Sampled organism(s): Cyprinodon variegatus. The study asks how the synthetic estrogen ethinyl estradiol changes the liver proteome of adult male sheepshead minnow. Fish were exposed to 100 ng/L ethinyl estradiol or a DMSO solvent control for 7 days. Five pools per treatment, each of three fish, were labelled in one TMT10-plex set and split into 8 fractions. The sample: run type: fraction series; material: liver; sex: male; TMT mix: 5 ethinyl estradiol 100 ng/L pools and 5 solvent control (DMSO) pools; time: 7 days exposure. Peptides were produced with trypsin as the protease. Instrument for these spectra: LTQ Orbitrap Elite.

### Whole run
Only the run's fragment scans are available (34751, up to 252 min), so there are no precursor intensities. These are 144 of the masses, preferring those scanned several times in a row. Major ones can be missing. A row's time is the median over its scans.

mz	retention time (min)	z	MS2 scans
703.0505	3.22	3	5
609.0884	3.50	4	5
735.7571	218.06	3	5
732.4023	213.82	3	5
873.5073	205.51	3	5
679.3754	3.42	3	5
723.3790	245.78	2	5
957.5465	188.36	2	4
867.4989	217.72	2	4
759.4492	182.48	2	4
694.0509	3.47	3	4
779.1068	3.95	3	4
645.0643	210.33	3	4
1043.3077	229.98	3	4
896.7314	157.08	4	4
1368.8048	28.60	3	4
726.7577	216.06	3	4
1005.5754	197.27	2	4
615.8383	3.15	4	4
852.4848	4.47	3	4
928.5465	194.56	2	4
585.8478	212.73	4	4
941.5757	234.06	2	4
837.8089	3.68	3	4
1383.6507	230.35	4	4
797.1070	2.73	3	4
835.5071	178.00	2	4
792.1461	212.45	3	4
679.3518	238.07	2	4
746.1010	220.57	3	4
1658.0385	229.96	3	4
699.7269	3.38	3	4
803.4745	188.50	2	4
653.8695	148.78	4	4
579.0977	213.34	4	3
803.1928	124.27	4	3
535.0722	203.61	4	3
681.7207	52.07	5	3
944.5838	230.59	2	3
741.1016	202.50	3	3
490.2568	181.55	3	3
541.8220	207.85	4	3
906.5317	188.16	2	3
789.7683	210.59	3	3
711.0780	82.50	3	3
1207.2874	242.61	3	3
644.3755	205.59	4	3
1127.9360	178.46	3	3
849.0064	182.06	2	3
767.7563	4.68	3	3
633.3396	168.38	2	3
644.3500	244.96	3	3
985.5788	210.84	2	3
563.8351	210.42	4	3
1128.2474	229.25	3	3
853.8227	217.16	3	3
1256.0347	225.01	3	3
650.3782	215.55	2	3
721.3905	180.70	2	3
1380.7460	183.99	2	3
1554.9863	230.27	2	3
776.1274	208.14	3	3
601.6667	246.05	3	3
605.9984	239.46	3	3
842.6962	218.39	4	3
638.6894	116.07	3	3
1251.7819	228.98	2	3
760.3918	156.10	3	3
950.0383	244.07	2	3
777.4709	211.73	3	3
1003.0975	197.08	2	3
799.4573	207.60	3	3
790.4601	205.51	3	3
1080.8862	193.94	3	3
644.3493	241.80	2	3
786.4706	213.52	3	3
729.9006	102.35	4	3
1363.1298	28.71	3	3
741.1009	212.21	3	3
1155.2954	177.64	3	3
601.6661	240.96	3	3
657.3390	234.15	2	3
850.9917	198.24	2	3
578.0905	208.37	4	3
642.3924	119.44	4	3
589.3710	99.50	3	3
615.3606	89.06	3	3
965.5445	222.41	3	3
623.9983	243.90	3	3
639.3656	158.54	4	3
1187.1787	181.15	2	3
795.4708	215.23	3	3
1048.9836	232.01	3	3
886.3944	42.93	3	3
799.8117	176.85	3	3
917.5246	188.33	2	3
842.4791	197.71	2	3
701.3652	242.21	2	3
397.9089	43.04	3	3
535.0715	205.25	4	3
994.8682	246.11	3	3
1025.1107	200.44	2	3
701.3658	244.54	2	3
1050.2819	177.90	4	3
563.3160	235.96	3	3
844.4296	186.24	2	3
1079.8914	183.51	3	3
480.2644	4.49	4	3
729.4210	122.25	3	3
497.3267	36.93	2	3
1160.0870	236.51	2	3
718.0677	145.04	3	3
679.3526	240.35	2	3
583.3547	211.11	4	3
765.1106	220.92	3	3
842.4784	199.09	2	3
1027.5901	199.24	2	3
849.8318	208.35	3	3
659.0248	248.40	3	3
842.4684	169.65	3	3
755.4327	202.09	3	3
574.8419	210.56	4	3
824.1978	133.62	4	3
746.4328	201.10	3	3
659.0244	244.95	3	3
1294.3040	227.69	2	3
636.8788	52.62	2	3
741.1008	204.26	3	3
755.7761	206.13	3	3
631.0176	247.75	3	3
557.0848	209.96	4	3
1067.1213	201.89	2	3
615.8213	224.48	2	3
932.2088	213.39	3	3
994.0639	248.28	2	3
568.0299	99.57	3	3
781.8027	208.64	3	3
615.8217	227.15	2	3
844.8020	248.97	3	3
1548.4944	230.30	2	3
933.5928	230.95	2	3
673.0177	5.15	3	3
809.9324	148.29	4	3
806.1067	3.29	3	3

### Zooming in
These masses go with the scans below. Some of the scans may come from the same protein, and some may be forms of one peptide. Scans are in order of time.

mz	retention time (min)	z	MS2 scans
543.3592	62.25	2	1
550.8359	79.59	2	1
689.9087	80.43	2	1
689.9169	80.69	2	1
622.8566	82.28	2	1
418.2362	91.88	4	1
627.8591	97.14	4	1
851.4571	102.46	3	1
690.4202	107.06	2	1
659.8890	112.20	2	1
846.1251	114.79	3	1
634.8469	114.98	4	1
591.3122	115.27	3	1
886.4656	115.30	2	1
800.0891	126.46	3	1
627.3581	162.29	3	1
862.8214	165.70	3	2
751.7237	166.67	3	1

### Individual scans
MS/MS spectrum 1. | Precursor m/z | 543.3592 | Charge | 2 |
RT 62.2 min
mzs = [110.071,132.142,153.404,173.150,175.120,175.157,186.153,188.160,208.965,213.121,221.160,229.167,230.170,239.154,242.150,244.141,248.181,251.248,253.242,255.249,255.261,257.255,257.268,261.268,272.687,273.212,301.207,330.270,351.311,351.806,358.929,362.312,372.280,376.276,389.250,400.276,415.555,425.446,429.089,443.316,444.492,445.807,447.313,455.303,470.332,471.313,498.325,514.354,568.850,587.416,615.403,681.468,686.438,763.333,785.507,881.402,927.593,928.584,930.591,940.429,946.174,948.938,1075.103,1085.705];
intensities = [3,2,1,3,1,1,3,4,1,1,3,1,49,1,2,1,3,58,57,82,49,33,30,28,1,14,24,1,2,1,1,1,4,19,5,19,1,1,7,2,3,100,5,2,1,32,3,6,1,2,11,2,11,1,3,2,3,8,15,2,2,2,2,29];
Proposed sequence: [TMT6plex]-AVAAPAK[TMT6plex] (0.95)
Assigned peaks:
230.170,whole tag
273.212,a1+
301.207,b1+
372.280,a2+
376.276,y1+
400.276,b2+
443.316,a3+
447.313,y2+
471.313,b3+
615.403,y4+
686.438,y5+
785.507,y6+
1085.705,parent+

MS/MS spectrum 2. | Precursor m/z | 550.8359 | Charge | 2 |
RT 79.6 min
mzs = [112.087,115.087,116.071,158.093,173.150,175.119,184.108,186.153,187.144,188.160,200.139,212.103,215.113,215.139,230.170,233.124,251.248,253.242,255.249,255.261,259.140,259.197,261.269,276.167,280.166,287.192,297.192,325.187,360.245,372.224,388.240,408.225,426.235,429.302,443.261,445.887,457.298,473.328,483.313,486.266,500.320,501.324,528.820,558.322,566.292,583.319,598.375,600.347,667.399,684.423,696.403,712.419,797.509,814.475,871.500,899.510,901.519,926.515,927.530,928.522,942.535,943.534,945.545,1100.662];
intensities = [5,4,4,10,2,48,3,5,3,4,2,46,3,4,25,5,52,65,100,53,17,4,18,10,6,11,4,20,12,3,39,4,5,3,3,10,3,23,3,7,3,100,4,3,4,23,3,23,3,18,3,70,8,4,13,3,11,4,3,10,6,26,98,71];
Proposed sequence: [TMT6plex]-GTLPNITR (0.99)
Assigned peaks:
112.087,immonium R-NH3
158.093,y1-NH3+
175.119,y1+
230.170,whole tag
259.140,y2-NH3+
259.197,a1+
276.167,y2+
287.192,b1+
325.187,int LPN
360.245,a2+
372.224,y3-NH3+
388.240,b2+
426.235,int TLPN
473.328,a3+
483.313,b3-H2O+
486.266,y4-NH3+
501.324,b3+
583.319,y5-NH3+
598.375,b4+
600.347,y5+
684.423,a5+
696.403,y6-NH3+
712.419,b5+
814.475,y7+
1100.662,parent+

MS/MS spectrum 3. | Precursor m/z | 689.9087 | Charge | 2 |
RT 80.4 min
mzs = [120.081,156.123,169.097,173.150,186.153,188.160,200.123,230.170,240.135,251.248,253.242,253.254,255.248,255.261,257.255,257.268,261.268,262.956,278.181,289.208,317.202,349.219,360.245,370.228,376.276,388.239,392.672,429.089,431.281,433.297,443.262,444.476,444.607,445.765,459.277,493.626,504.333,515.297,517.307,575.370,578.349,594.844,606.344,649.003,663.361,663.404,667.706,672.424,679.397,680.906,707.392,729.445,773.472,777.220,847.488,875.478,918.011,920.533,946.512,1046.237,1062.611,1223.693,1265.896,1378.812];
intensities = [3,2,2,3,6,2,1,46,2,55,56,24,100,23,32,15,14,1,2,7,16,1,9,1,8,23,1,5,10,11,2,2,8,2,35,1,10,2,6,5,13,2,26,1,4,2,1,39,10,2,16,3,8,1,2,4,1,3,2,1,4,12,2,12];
Proposed sequence: [TMT6plex]-SAAFTPAAGK[TMT6plex] (0.99)
Assigned peaks:
120.081,immonium F
230.170,whole tag
240.135,int PAA
289.208,a1+
317.202,b1+
360.245,a2+
370.228,b2-H2O+
376.276,y1+
388.239,b2+
431.281,a3+
433.297,y2+
459.277,b3+
504.333,y3+
575.370,y4+
578.349,a4+
606.344,b4+
672.424,y5+
679.397,a5+
680.906,parent-H2O++
707.392,b5+
773.472,y6+
847.488,a7+
875.478,b7+
920.533,y7+
946.512,b8+
1062.611,y9+
1378.812,parent+

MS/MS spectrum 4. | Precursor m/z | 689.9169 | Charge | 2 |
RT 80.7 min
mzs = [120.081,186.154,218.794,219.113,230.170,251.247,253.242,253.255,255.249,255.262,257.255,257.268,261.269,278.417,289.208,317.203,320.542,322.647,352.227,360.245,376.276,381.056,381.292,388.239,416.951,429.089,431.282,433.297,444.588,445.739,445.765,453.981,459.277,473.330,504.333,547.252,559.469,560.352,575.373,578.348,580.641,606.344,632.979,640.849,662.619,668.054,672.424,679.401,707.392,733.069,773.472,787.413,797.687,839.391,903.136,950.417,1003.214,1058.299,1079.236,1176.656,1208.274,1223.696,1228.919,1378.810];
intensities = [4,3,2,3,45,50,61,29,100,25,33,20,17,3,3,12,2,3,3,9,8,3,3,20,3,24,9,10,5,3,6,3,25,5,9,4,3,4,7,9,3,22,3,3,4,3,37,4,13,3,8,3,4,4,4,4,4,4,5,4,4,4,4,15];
The same precursor as scan 3 and at about the same time. Recurring here: that scan's b4+, b5+, y1+, y2+, y3+, y4+, y5+ and y6+.
Proposed sequence: [TMT6plex]-SAAFTPAAGK[TMT6plex] (0.90)
Assigned peaks:
120.081,immonium F
230.170,whole tag
289.208,a1+
317.203,b1+
360.245,a2+
376.276,y1+
388.239,b2+
431.282,a3+
433.297,y2+
459.277,b3+
504.333,y3+
575.373,y4+
578.348,a4+
606.344,b4+
672.424,y5+
679.401,a5+
707.392,b5+
773.472,y6+
1378.810,parent+

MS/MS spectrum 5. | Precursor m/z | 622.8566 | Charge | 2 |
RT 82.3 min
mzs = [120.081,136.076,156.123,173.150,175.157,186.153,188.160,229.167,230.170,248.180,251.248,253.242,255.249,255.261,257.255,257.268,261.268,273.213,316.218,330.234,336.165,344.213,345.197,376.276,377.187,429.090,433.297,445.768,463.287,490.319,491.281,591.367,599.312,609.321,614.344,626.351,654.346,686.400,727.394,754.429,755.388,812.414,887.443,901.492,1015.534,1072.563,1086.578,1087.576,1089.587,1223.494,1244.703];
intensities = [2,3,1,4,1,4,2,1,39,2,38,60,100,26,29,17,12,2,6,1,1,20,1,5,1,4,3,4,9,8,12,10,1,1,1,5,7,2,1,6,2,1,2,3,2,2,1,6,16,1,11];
Proposed sequence: [TMT6plex]-NFYTGGK[TMT6plex] (0.99)
Assigned peaks:
120.081,immonium F
136.076,immonium Y
230.170,whole tag
316.218,a1+
344.213,b1+
376.276,y1+
433.297,y2+
463.287,a2+
490.319,y3+
491.281,b2+
591.367,y4+
614.344,parent-NH3++
626.351,a3+
654.346,b3+
727.394,a4+
754.429,y5+
755.388,b4+
812.414,b5+
901.492,y6+
1244.703,parent+

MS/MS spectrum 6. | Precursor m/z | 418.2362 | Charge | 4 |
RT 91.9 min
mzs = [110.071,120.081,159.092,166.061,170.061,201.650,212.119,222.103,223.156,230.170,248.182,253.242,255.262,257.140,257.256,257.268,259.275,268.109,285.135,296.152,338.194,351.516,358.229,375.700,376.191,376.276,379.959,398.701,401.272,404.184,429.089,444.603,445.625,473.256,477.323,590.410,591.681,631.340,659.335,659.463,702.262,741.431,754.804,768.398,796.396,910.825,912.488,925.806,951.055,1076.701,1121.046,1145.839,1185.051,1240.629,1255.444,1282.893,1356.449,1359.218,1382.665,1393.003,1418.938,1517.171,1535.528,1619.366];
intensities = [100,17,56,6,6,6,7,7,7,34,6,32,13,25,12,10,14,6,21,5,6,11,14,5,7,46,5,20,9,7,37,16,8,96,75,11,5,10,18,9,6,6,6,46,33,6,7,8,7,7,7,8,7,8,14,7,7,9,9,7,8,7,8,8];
Proposed sequence: [TMT6plex]-QDWHFHLTK[TMT6plex] (0.99)
Assigned peaks:
110.071,immonium H
120.081,immonium F
159.092,immonium W
230.170,whole tag
257.140,int HF-CO
285.135,int HF
358.229,b1+
376.276,y1+
398.701,b4++
473.256,b2+
477.323,y2+
590.410,y3+
631.340,a3+
659.335,b3+
768.398,a4+
796.396,b4+

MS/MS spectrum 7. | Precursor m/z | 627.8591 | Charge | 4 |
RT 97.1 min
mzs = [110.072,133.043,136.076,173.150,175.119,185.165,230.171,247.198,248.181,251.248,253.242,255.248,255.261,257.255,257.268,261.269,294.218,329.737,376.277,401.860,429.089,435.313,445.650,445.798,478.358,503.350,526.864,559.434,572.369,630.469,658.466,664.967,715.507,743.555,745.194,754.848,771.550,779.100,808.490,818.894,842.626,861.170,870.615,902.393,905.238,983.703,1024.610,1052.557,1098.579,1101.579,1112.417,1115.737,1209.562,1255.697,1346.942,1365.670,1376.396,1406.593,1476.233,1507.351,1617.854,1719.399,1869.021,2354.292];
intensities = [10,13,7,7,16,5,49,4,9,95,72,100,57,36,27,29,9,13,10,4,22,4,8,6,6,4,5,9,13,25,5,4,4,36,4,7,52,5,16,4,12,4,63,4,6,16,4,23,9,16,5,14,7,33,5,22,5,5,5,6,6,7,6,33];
Proposed sequence: [TMT6plex]-K[TMT6plex]AIVIC[Carbamidomethyl]PTDEDFK[TMT6plex]ER (0.99)
Assigned peaks:
133.043,immonium C(cam)
175.119,y1+
230.171,whole tag
294.218,b1++
329.737,b2++
559.434,a1+
572.369,b6++
630.469,a2+
658.466,b2+
743.555,a3+
754.848,y10-NH3++
771.550,b3+
808.490,y4+
842.626,a4+
870.615,b4+
983.703,b5+
1052.557,y6+

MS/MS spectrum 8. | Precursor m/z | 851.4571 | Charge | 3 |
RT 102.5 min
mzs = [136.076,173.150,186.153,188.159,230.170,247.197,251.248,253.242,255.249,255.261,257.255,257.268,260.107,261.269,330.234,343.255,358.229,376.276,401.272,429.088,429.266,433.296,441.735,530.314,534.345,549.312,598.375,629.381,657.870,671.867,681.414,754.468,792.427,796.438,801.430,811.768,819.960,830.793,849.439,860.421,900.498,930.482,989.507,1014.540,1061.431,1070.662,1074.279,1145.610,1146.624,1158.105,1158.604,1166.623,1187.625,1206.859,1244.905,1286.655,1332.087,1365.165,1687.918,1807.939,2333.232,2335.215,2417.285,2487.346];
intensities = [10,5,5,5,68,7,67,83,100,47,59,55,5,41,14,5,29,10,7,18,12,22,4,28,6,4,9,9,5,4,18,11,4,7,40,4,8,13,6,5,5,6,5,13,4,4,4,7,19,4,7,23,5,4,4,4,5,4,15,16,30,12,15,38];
Proposed sequence: [TMT6plex]-QATVGDVNTARPGM[Oxidation]LDFTGK[TMT6plex] (0.95)
Assigned peaks:
230.170,whole tag
330.234,a1+
358.229,b1+
376.276,y1+
401.272,a2+
429.266,b2+
433.296,y2+
530.314,b3+
534.345,y3+
629.381,b4+
671.867,b11++
681.414,y4+
796.438,y5+
801.430,b6+
900.498,b7+
1014.540,b8+
1807.939,b16-CH4SO+

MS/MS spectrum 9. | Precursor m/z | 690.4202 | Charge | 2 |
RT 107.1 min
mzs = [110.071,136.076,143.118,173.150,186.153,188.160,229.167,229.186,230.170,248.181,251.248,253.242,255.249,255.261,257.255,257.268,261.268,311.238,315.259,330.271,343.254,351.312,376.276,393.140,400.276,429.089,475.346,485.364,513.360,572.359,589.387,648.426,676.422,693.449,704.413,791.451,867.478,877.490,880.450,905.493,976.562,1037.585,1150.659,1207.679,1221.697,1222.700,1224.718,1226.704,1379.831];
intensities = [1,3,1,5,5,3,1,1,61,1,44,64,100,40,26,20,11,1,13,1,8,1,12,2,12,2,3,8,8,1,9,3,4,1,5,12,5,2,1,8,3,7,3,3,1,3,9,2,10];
Proposed sequence: [TMT6plex]-IGLYDNVK[TMT6plex] (0.99)
Assigned peaks:
136.076,immonium Y
230.170,whole tag
315.259,a1+
343.254,b1+
376.276,y1+
393.140,int YDN
400.276,b2+
475.346,y2+
485.364,a3+
513.360,b3+
572.359,y3-NH3+
589.387,y3+
648.426,a4+
676.422,b4+
704.413,y4+
791.451,b5+
867.478,y5+
905.493,b6+
1037.585,y7+
1379.831,parent+

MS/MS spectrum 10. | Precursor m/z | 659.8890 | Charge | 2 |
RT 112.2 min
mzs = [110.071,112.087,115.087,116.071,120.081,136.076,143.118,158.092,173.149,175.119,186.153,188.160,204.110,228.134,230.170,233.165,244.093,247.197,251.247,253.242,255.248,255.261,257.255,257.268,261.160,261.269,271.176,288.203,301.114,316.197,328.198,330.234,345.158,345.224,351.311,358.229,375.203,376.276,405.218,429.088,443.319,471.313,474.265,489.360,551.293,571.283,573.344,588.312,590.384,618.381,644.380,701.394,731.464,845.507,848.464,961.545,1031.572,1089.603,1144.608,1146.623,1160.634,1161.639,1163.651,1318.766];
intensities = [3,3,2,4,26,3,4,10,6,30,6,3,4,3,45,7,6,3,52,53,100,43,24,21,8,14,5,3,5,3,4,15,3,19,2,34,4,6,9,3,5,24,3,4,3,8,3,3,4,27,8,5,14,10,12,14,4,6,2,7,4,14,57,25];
Proposed sequence: [TMT6plex]-QIFLNEGLR (0.99)
Assigned peaks:
112.087,immonium R-NH3
120.081,immonium F
158.092,y1-NH3+
175.119,y1+
230.170,whole tag
271.176,y2-NH3+
288.203,y2+
301.114,int NEG
328.198,y3-NH3+
330.234,a1+
345.224,y3+
358.229,b1+
375.203,int FLN
443.319,a2+
471.313,b2+
474.265,y4+
571.283,y5-NH3+
588.312,y5+
590.384,a3+
618.381,b3+
701.394,y6+
731.464,b4+
845.507,b5+
848.464,y7+
961.545,y8+
1031.572,b7+
1318.766,parent+

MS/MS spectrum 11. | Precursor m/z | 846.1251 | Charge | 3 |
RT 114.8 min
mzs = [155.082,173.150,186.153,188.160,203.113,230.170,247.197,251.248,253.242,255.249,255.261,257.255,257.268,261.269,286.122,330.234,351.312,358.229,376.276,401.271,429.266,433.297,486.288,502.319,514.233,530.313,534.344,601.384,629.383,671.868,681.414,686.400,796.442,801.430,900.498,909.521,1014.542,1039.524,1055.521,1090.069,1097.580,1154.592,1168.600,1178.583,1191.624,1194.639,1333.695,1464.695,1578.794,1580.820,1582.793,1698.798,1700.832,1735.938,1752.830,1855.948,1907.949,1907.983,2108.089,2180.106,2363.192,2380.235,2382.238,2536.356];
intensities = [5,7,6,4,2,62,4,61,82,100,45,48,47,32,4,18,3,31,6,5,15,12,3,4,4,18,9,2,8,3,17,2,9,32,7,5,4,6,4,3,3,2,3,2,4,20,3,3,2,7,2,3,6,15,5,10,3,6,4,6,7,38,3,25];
Compared with scan 8, this peptide measures about 16.00 Da lighter. Shared peaks include scan 8's b7+, b8+, b11++, y1+, y2+, y3+, y4+ and y5+.
Proposed sequence: [TMT6plex]-QATVGDVNTARPGMLDFTGK[TMT6plex] (0.99)
Assigned peaks:
230.170,whole tag
286.122,int PGM
330.234,a1+
358.229,b1+
376.276,y1+
401.271,a2+
429.266,b2+
433.297,y2+
502.319,a3+
514.233,int PGMLD
530.313,b3+
534.344,y3+
601.384,a4+
629.383,b4+
671.868,b11++
681.414,y4+
686.400,b5+
796.442,y5+
801.430,b6+
900.498,b7+
909.521,y6+
1014.542,b8+
1090.069,y19++
1097.580,y8+
1194.639,y9+
1735.938,y14+
1855.948,b16+
1907.983,y16+
2108.089,y18+
2536.356,parent+

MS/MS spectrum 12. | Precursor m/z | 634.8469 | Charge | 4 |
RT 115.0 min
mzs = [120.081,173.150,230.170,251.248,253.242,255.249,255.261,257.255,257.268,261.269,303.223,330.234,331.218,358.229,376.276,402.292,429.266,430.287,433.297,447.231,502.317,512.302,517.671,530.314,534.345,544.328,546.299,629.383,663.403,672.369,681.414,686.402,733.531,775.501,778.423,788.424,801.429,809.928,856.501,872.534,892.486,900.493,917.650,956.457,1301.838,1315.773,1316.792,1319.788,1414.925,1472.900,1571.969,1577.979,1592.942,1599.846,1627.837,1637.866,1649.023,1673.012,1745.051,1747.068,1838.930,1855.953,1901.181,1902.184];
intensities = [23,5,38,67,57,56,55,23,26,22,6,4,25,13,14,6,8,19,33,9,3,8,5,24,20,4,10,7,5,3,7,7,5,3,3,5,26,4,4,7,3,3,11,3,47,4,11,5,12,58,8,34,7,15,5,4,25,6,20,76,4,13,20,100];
The same neutral mass as scan 11, at another charge and at about the same time. Recurring here: scan 11's b5+, b6+, b7+, b16+, y1+, y2+, y3+ and y4+.
Proposed sequence: [TMT6plex]-QATVGDVNTARPGMLDFTGK[TMT6plex] (0.99)
Assigned peaks:
120.081,immonium F
230.170,whole tag
330.234,a1+
358.229,b1+
376.276,y1+
429.266,b2+
433.297,y2+
502.317,a3+
512.302,b3-H2O+
530.314,b3+
534.345,y3+
546.299,y13+++
629.383,b4+
663.403,y4-H2O+
681.414,y4+
686.402,b5+
778.423,y5-H2O+
801.429,b6+
809.928,y13-H2O++
900.493,b7+
1599.846,a14+
1627.837,b14+
1838.930,b16-NH3+
1855.953,b16+
Further peaks fit a co-eluting peptide: [TMT6plex]-TVPSLEEALK[TMT6plex]K[TMT6plex]/3 at m/z 634.74, with b2+ 430.287, y2+ 733.531, b6+ 856.501, y4+ 917.650, y9+ 1472.900, y10+ 1571.969

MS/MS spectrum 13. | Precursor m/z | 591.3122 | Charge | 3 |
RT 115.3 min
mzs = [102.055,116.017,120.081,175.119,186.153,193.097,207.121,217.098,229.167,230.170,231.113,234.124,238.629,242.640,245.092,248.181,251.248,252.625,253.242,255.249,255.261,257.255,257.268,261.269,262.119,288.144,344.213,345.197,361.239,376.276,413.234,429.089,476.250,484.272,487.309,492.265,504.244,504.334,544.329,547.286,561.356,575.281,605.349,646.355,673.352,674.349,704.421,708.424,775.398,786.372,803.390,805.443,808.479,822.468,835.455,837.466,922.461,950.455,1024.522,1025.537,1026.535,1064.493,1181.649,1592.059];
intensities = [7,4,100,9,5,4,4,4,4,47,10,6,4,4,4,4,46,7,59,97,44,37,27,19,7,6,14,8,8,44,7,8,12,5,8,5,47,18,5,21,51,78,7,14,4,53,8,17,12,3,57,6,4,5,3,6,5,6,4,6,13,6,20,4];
Proposed sequence: [TMT6plex]-NC[Carbamidomethyl]AVEFNFGQK[TMT6plex] (0.99)
Assigned peaks:
102.055,immonium E
120.081,immonium F
230.170,whole tag
234.124,int FN-CO
262.119,int FN
344.213,b1+
376.276,y1+
476.250,a2+
487.309,y2-NH3+
504.244,b2+
504.334,y2+
544.329,y3-NH3+
547.286,a3+
561.356,y3+
575.281,b3+
646.355,a4+
674.349,b4+
708.424,y4+
775.398,a5+
786.372,b5-NH3+
803.390,b5+
805.443,y5-NH3+
822.468,y5+
922.461,a6+
950.455,b6+
Further peaks fit a co-eluting peptide: [TMT6plex]-DFIVMATR/2 at m/z 591.33, with y1+ 175.119, b2+ 492.265, b3+ 605.349, b4+ 704.421, b5+ 835.455, y7+ 837.466

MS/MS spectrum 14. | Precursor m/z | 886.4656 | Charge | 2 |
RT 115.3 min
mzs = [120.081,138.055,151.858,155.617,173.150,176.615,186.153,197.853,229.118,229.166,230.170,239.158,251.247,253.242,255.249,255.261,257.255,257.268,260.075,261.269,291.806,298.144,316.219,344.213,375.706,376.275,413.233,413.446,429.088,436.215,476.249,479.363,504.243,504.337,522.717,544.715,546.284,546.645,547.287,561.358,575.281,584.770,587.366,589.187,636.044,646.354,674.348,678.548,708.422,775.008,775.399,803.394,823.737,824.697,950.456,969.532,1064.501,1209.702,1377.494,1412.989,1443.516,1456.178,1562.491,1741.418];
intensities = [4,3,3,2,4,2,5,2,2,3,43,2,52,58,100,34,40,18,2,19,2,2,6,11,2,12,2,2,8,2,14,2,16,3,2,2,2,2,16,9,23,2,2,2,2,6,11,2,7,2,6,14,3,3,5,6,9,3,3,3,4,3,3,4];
The same neutral mass as scan 13, at another charge and at about the same time. The peaks in common include scan 13's b3+, b4+, b5+, b6+, y1+, y2+, y3+ and y4+.
Proposed sequence: [TMT6plex]-NC[Carbamidomethyl]AVEFNFGQK[TMT6plex] (0.99)
Assigned peaks:
120.081,immonium F
230.170,whole tag
316.219,a1+
344.213,b1+
376.275,y1+
476.249,a2+
504.243,b2+
504.337,y2+
547.287,a3+
561.358,y3+
575.281,b3+
646.354,a4+
674.348,b4+
708.422,y4+
775.399,a5+
803.394,b5+
950.456,b6+
969.532,y6+
1064.501,b7+

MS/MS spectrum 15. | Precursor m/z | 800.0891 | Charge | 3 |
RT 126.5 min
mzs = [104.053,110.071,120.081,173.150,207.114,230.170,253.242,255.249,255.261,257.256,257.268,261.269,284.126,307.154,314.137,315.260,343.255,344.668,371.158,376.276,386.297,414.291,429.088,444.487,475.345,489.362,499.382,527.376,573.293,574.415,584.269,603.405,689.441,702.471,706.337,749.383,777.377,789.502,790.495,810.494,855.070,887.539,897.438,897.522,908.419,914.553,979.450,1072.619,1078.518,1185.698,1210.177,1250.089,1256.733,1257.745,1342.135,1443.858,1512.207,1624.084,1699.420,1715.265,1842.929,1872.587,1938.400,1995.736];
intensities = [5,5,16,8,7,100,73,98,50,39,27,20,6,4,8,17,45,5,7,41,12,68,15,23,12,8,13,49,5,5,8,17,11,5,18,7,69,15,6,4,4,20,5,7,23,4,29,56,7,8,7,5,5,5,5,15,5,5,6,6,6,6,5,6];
Proposed sequence: [TMT6plex]-GC[Carbamidomethyl]TTGAMAVSFAQPTDVVK[TMT6plex] (0.99)
Assigned peaks:
104.053,immonium M
120.081,immonium F
230.170,whole tag
314.137,int PTD
376.276,y1+
475.345,y2+
574.415,y3+
689.441,y4+
706.337,b5+
749.383,a6+
777.377,b6+
790.495,y5+
887.539,y6+
908.419,b7+
979.450,b8+
1078.518,b9+

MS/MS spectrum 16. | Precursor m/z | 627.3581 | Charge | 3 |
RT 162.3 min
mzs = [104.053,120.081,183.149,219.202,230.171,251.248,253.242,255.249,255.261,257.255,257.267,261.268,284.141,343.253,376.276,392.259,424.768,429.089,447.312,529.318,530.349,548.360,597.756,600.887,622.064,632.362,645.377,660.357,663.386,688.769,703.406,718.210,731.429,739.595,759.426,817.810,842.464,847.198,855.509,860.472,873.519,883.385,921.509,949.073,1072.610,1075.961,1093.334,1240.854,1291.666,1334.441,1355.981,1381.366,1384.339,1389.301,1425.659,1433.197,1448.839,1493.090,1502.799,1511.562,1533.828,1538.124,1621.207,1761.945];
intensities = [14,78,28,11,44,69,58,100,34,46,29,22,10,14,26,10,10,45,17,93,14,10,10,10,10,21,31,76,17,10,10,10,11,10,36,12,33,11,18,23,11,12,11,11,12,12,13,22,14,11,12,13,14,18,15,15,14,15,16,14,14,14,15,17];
Proposed sequence: [TMT6plex]-IADMVTFPLDTAK[TMT6plex] (0.99)
Assigned peaks:
104.053,immonium M
120.081,immonium F
230.171,whole tag
343.253,b1+
376.276,y1+
447.312,y2+
529.318,b3+
530.349,y3-H2O+
548.360,y3+
632.362,a4+
645.377,y4-H2O+
660.357,b4+
663.386,y4+
731.429,a5+
759.426,b5+
842.464,b6-H2O+
855.509,y6-H2O+
860.472,b6+
873.519,y6+

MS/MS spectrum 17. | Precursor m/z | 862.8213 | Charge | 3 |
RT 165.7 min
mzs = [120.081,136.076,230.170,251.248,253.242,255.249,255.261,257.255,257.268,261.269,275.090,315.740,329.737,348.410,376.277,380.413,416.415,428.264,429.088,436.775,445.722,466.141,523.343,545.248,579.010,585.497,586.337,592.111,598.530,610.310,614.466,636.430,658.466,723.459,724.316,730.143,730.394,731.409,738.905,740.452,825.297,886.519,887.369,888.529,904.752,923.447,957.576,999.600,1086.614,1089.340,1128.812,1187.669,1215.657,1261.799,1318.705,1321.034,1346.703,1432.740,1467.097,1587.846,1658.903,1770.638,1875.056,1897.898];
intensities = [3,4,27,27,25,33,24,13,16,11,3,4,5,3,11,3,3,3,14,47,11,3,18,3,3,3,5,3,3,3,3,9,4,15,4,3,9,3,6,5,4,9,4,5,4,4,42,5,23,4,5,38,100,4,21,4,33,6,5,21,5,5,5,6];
Proposed sequence: [TMT6plex]-AK[TMT6plex]PSDEEMLQLYSLFK[TMT6plex] (0.99)
Assigned peaks:
120.081,immonium F
136.076,immonium Y
230.170,whole tag
329.737,b2++
376.277,y1+
523.343,y2+
636.430,y3+
658.466,b2+
723.459,y4+
730.394,b9++
886.519,y5+
957.576,b5+
999.600,y6+
1086.614,b6+
1187.669,a7+
1215.657,b7+
1318.705,a8+
1346.703,b8+
1587.846,b10+

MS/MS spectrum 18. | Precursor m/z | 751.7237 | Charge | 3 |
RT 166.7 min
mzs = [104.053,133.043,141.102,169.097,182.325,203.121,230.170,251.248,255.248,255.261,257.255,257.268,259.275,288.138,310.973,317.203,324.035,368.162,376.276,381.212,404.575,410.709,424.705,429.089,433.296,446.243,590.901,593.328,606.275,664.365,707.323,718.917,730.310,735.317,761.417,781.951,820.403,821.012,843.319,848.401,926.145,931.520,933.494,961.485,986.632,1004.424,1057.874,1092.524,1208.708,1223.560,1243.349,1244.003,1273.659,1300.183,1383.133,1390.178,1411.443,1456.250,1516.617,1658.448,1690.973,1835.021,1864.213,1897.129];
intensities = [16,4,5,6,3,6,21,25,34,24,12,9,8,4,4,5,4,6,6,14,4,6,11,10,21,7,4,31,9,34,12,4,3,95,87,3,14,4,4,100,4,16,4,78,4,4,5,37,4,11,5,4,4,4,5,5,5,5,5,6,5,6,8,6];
Proposed sequence: [TMT6plex]-SEC[Carbamidomethyl]EILMMVGLPAC[Carbamidomethyl]GK[TMT6plex] (0.99)
Assigned peaks:
104.053,immonium M
133.043,immonium C(cam)
141.102,int PA-CO
169.097,int PA
230.170,whole tag
288.138,int MVG
317.203,b1+
376.276,y1+
381.212,y5++
433.296,y2+
446.243,b2+
593.328,y3+
606.275,b3+
664.365,y4+
707.323,a4+
735.317,b4+
761.417,y5+
820.403,a5+
848.401,b5+
931.520,y7+
933.494,a6+
961.485,b6+
1092.524,b7+
1223.560,b8+

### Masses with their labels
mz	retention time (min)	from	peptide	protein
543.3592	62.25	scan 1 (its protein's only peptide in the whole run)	[TMT6plex]-AVAAPAK[TMT6plex]	Transporter (A0A3Q2GIH0) (rests on one peptide)
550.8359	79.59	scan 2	[TMT6plex]-GTLPNITR	Dicarboxylate carrier UCP2 (A0A3Q2DR56)
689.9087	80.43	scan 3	[TMT6plex]-SAAFTPAAGK[TMT6plex]	Beta-2-microglobulin-like (A0A3Q2CFM1)
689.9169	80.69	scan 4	[TMT6plex]-SAAFTPAAGK[TMT6plex]	Beta-2-microglobulin-like (A0A3Q2CFM1)
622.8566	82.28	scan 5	[TMT6plex]-NFYTGGK[TMT6plex]	Dicarboxylate carrier UCP2 (A0A3Q2DR56)
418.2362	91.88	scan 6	[TMT6plex]-QDWHFHLTK[TMT6plex]	Beta-2-microglobulin-like (A0A3Q2CFM1)
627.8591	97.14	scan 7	[TMT6plex]-K[TMT6plex]AIVIC[Carbamidomethyl]PTDEDFK[TMT6plex]ER	Heterogeneous nuclear ribonucleoprotein U like 1 (A0A3Q2GG10)
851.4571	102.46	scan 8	[TMT6plex]-QATVGDVNTARPGM[Oxidation]LDFTGK[TMT6plex]	Diazepam binding inhibitor (GABA receptor modulator, acyl-CoA binding protein) (A0A3Q2D8E6)
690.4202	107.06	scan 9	[TMT6plex]-IGLYDNVK[TMT6plex]	Dicarboxylate carrier UCP2 (A0A3Q2DR56)
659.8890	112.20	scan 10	[TMT6plex]-QIFLNEGLR	Dicarboxylate carrier UCP2 (A0A3Q2DR56)
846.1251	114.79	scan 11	[TMT6plex]-QATVGDVNTARPGMLDFTGK[TMT6plex]	Diazepam binding inhibitor (GABA receptor modulator, acyl-CoA binding protein) (A0A3Q2D8E6)
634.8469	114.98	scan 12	[TMT6plex]-QATVGDVNTARPGMLDFTGK[TMT6plex]	Diazepam binding inhibitor (GABA receptor modulator, acyl-CoA binding protein) (A0A3Q2D8E6)
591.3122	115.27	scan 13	[TMT6plex]-NC[Carbamidomethyl]AVEFNFGQK[TMT6plex]	Heterogeneous nuclear ribonucleoprotein U like 1 (A0A3Q2GG10)
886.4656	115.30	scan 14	[TMT6plex]-NC[Carbamidomethyl]AVEFNFGQK[TMT6plex]	Heterogeneous nuclear ribonucleoprotein U like 1 (A0A3Q2GG10)
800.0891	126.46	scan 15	[TMT6plex]-GC[Carbamidomethyl]TTGAMAVSFAQPTDVVK[TMT6plex]	Dicarboxylate carrier UCP2 (A0A3Q2DR56)
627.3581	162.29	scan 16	[TMT6plex]-IADMVTFPLDTAK[TMT6plex]	Dicarboxylate carrier UCP2 (A0A3Q2DR56)
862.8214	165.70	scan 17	[TMT6plex]-AK[TMT6plex]PSDEEMLQLYSLFK[TMT6plex]	Diazepam binding inhibitor (GABA receptor modulator, acyl-CoA binding protein) (A0A3Q2D8E6)
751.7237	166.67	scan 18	[TMT6plex]-SEC[Carbamidomethyl]EILMMVGLPAC[Carbamidomethyl]GK[TMT6plex]	Heterogeneous nuclear ribonucleoprotein U like 1 (A0A3Q2GG10)

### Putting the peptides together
- Scans 2, 5, 9, 10, 15 and 16: 6 peptides of Dicarboxylate carrier UCP2 (A0A3Q2DR56). These scans cover residues 26-38, 93-107, 119-137, 162-170 and 175-182 of its 305 residues.
- Scans 3, 4 and 6: 2 peptides of Beta-2-microglobulin-like (A0A3Q2CFM1). These scans cover residues 77-95 of its 116 residues.
- Scans 7, 13, 14 and 18: 3 peptides of Heterogeneous nuclear ribonucleoprotein U like 1 (A0A3Q2GG10). These scans cover residues 292-302, 335-350 and 443-457 of its 717 residues.
- Scans 8, 11, 12 and 17: 2 peptides of Diazepam binding inhibitor (GABA receptor modulator, acyl-CoA binding protein) (A0A3Q2D8E6). These scans cover residues 20-55 of its 89 residues.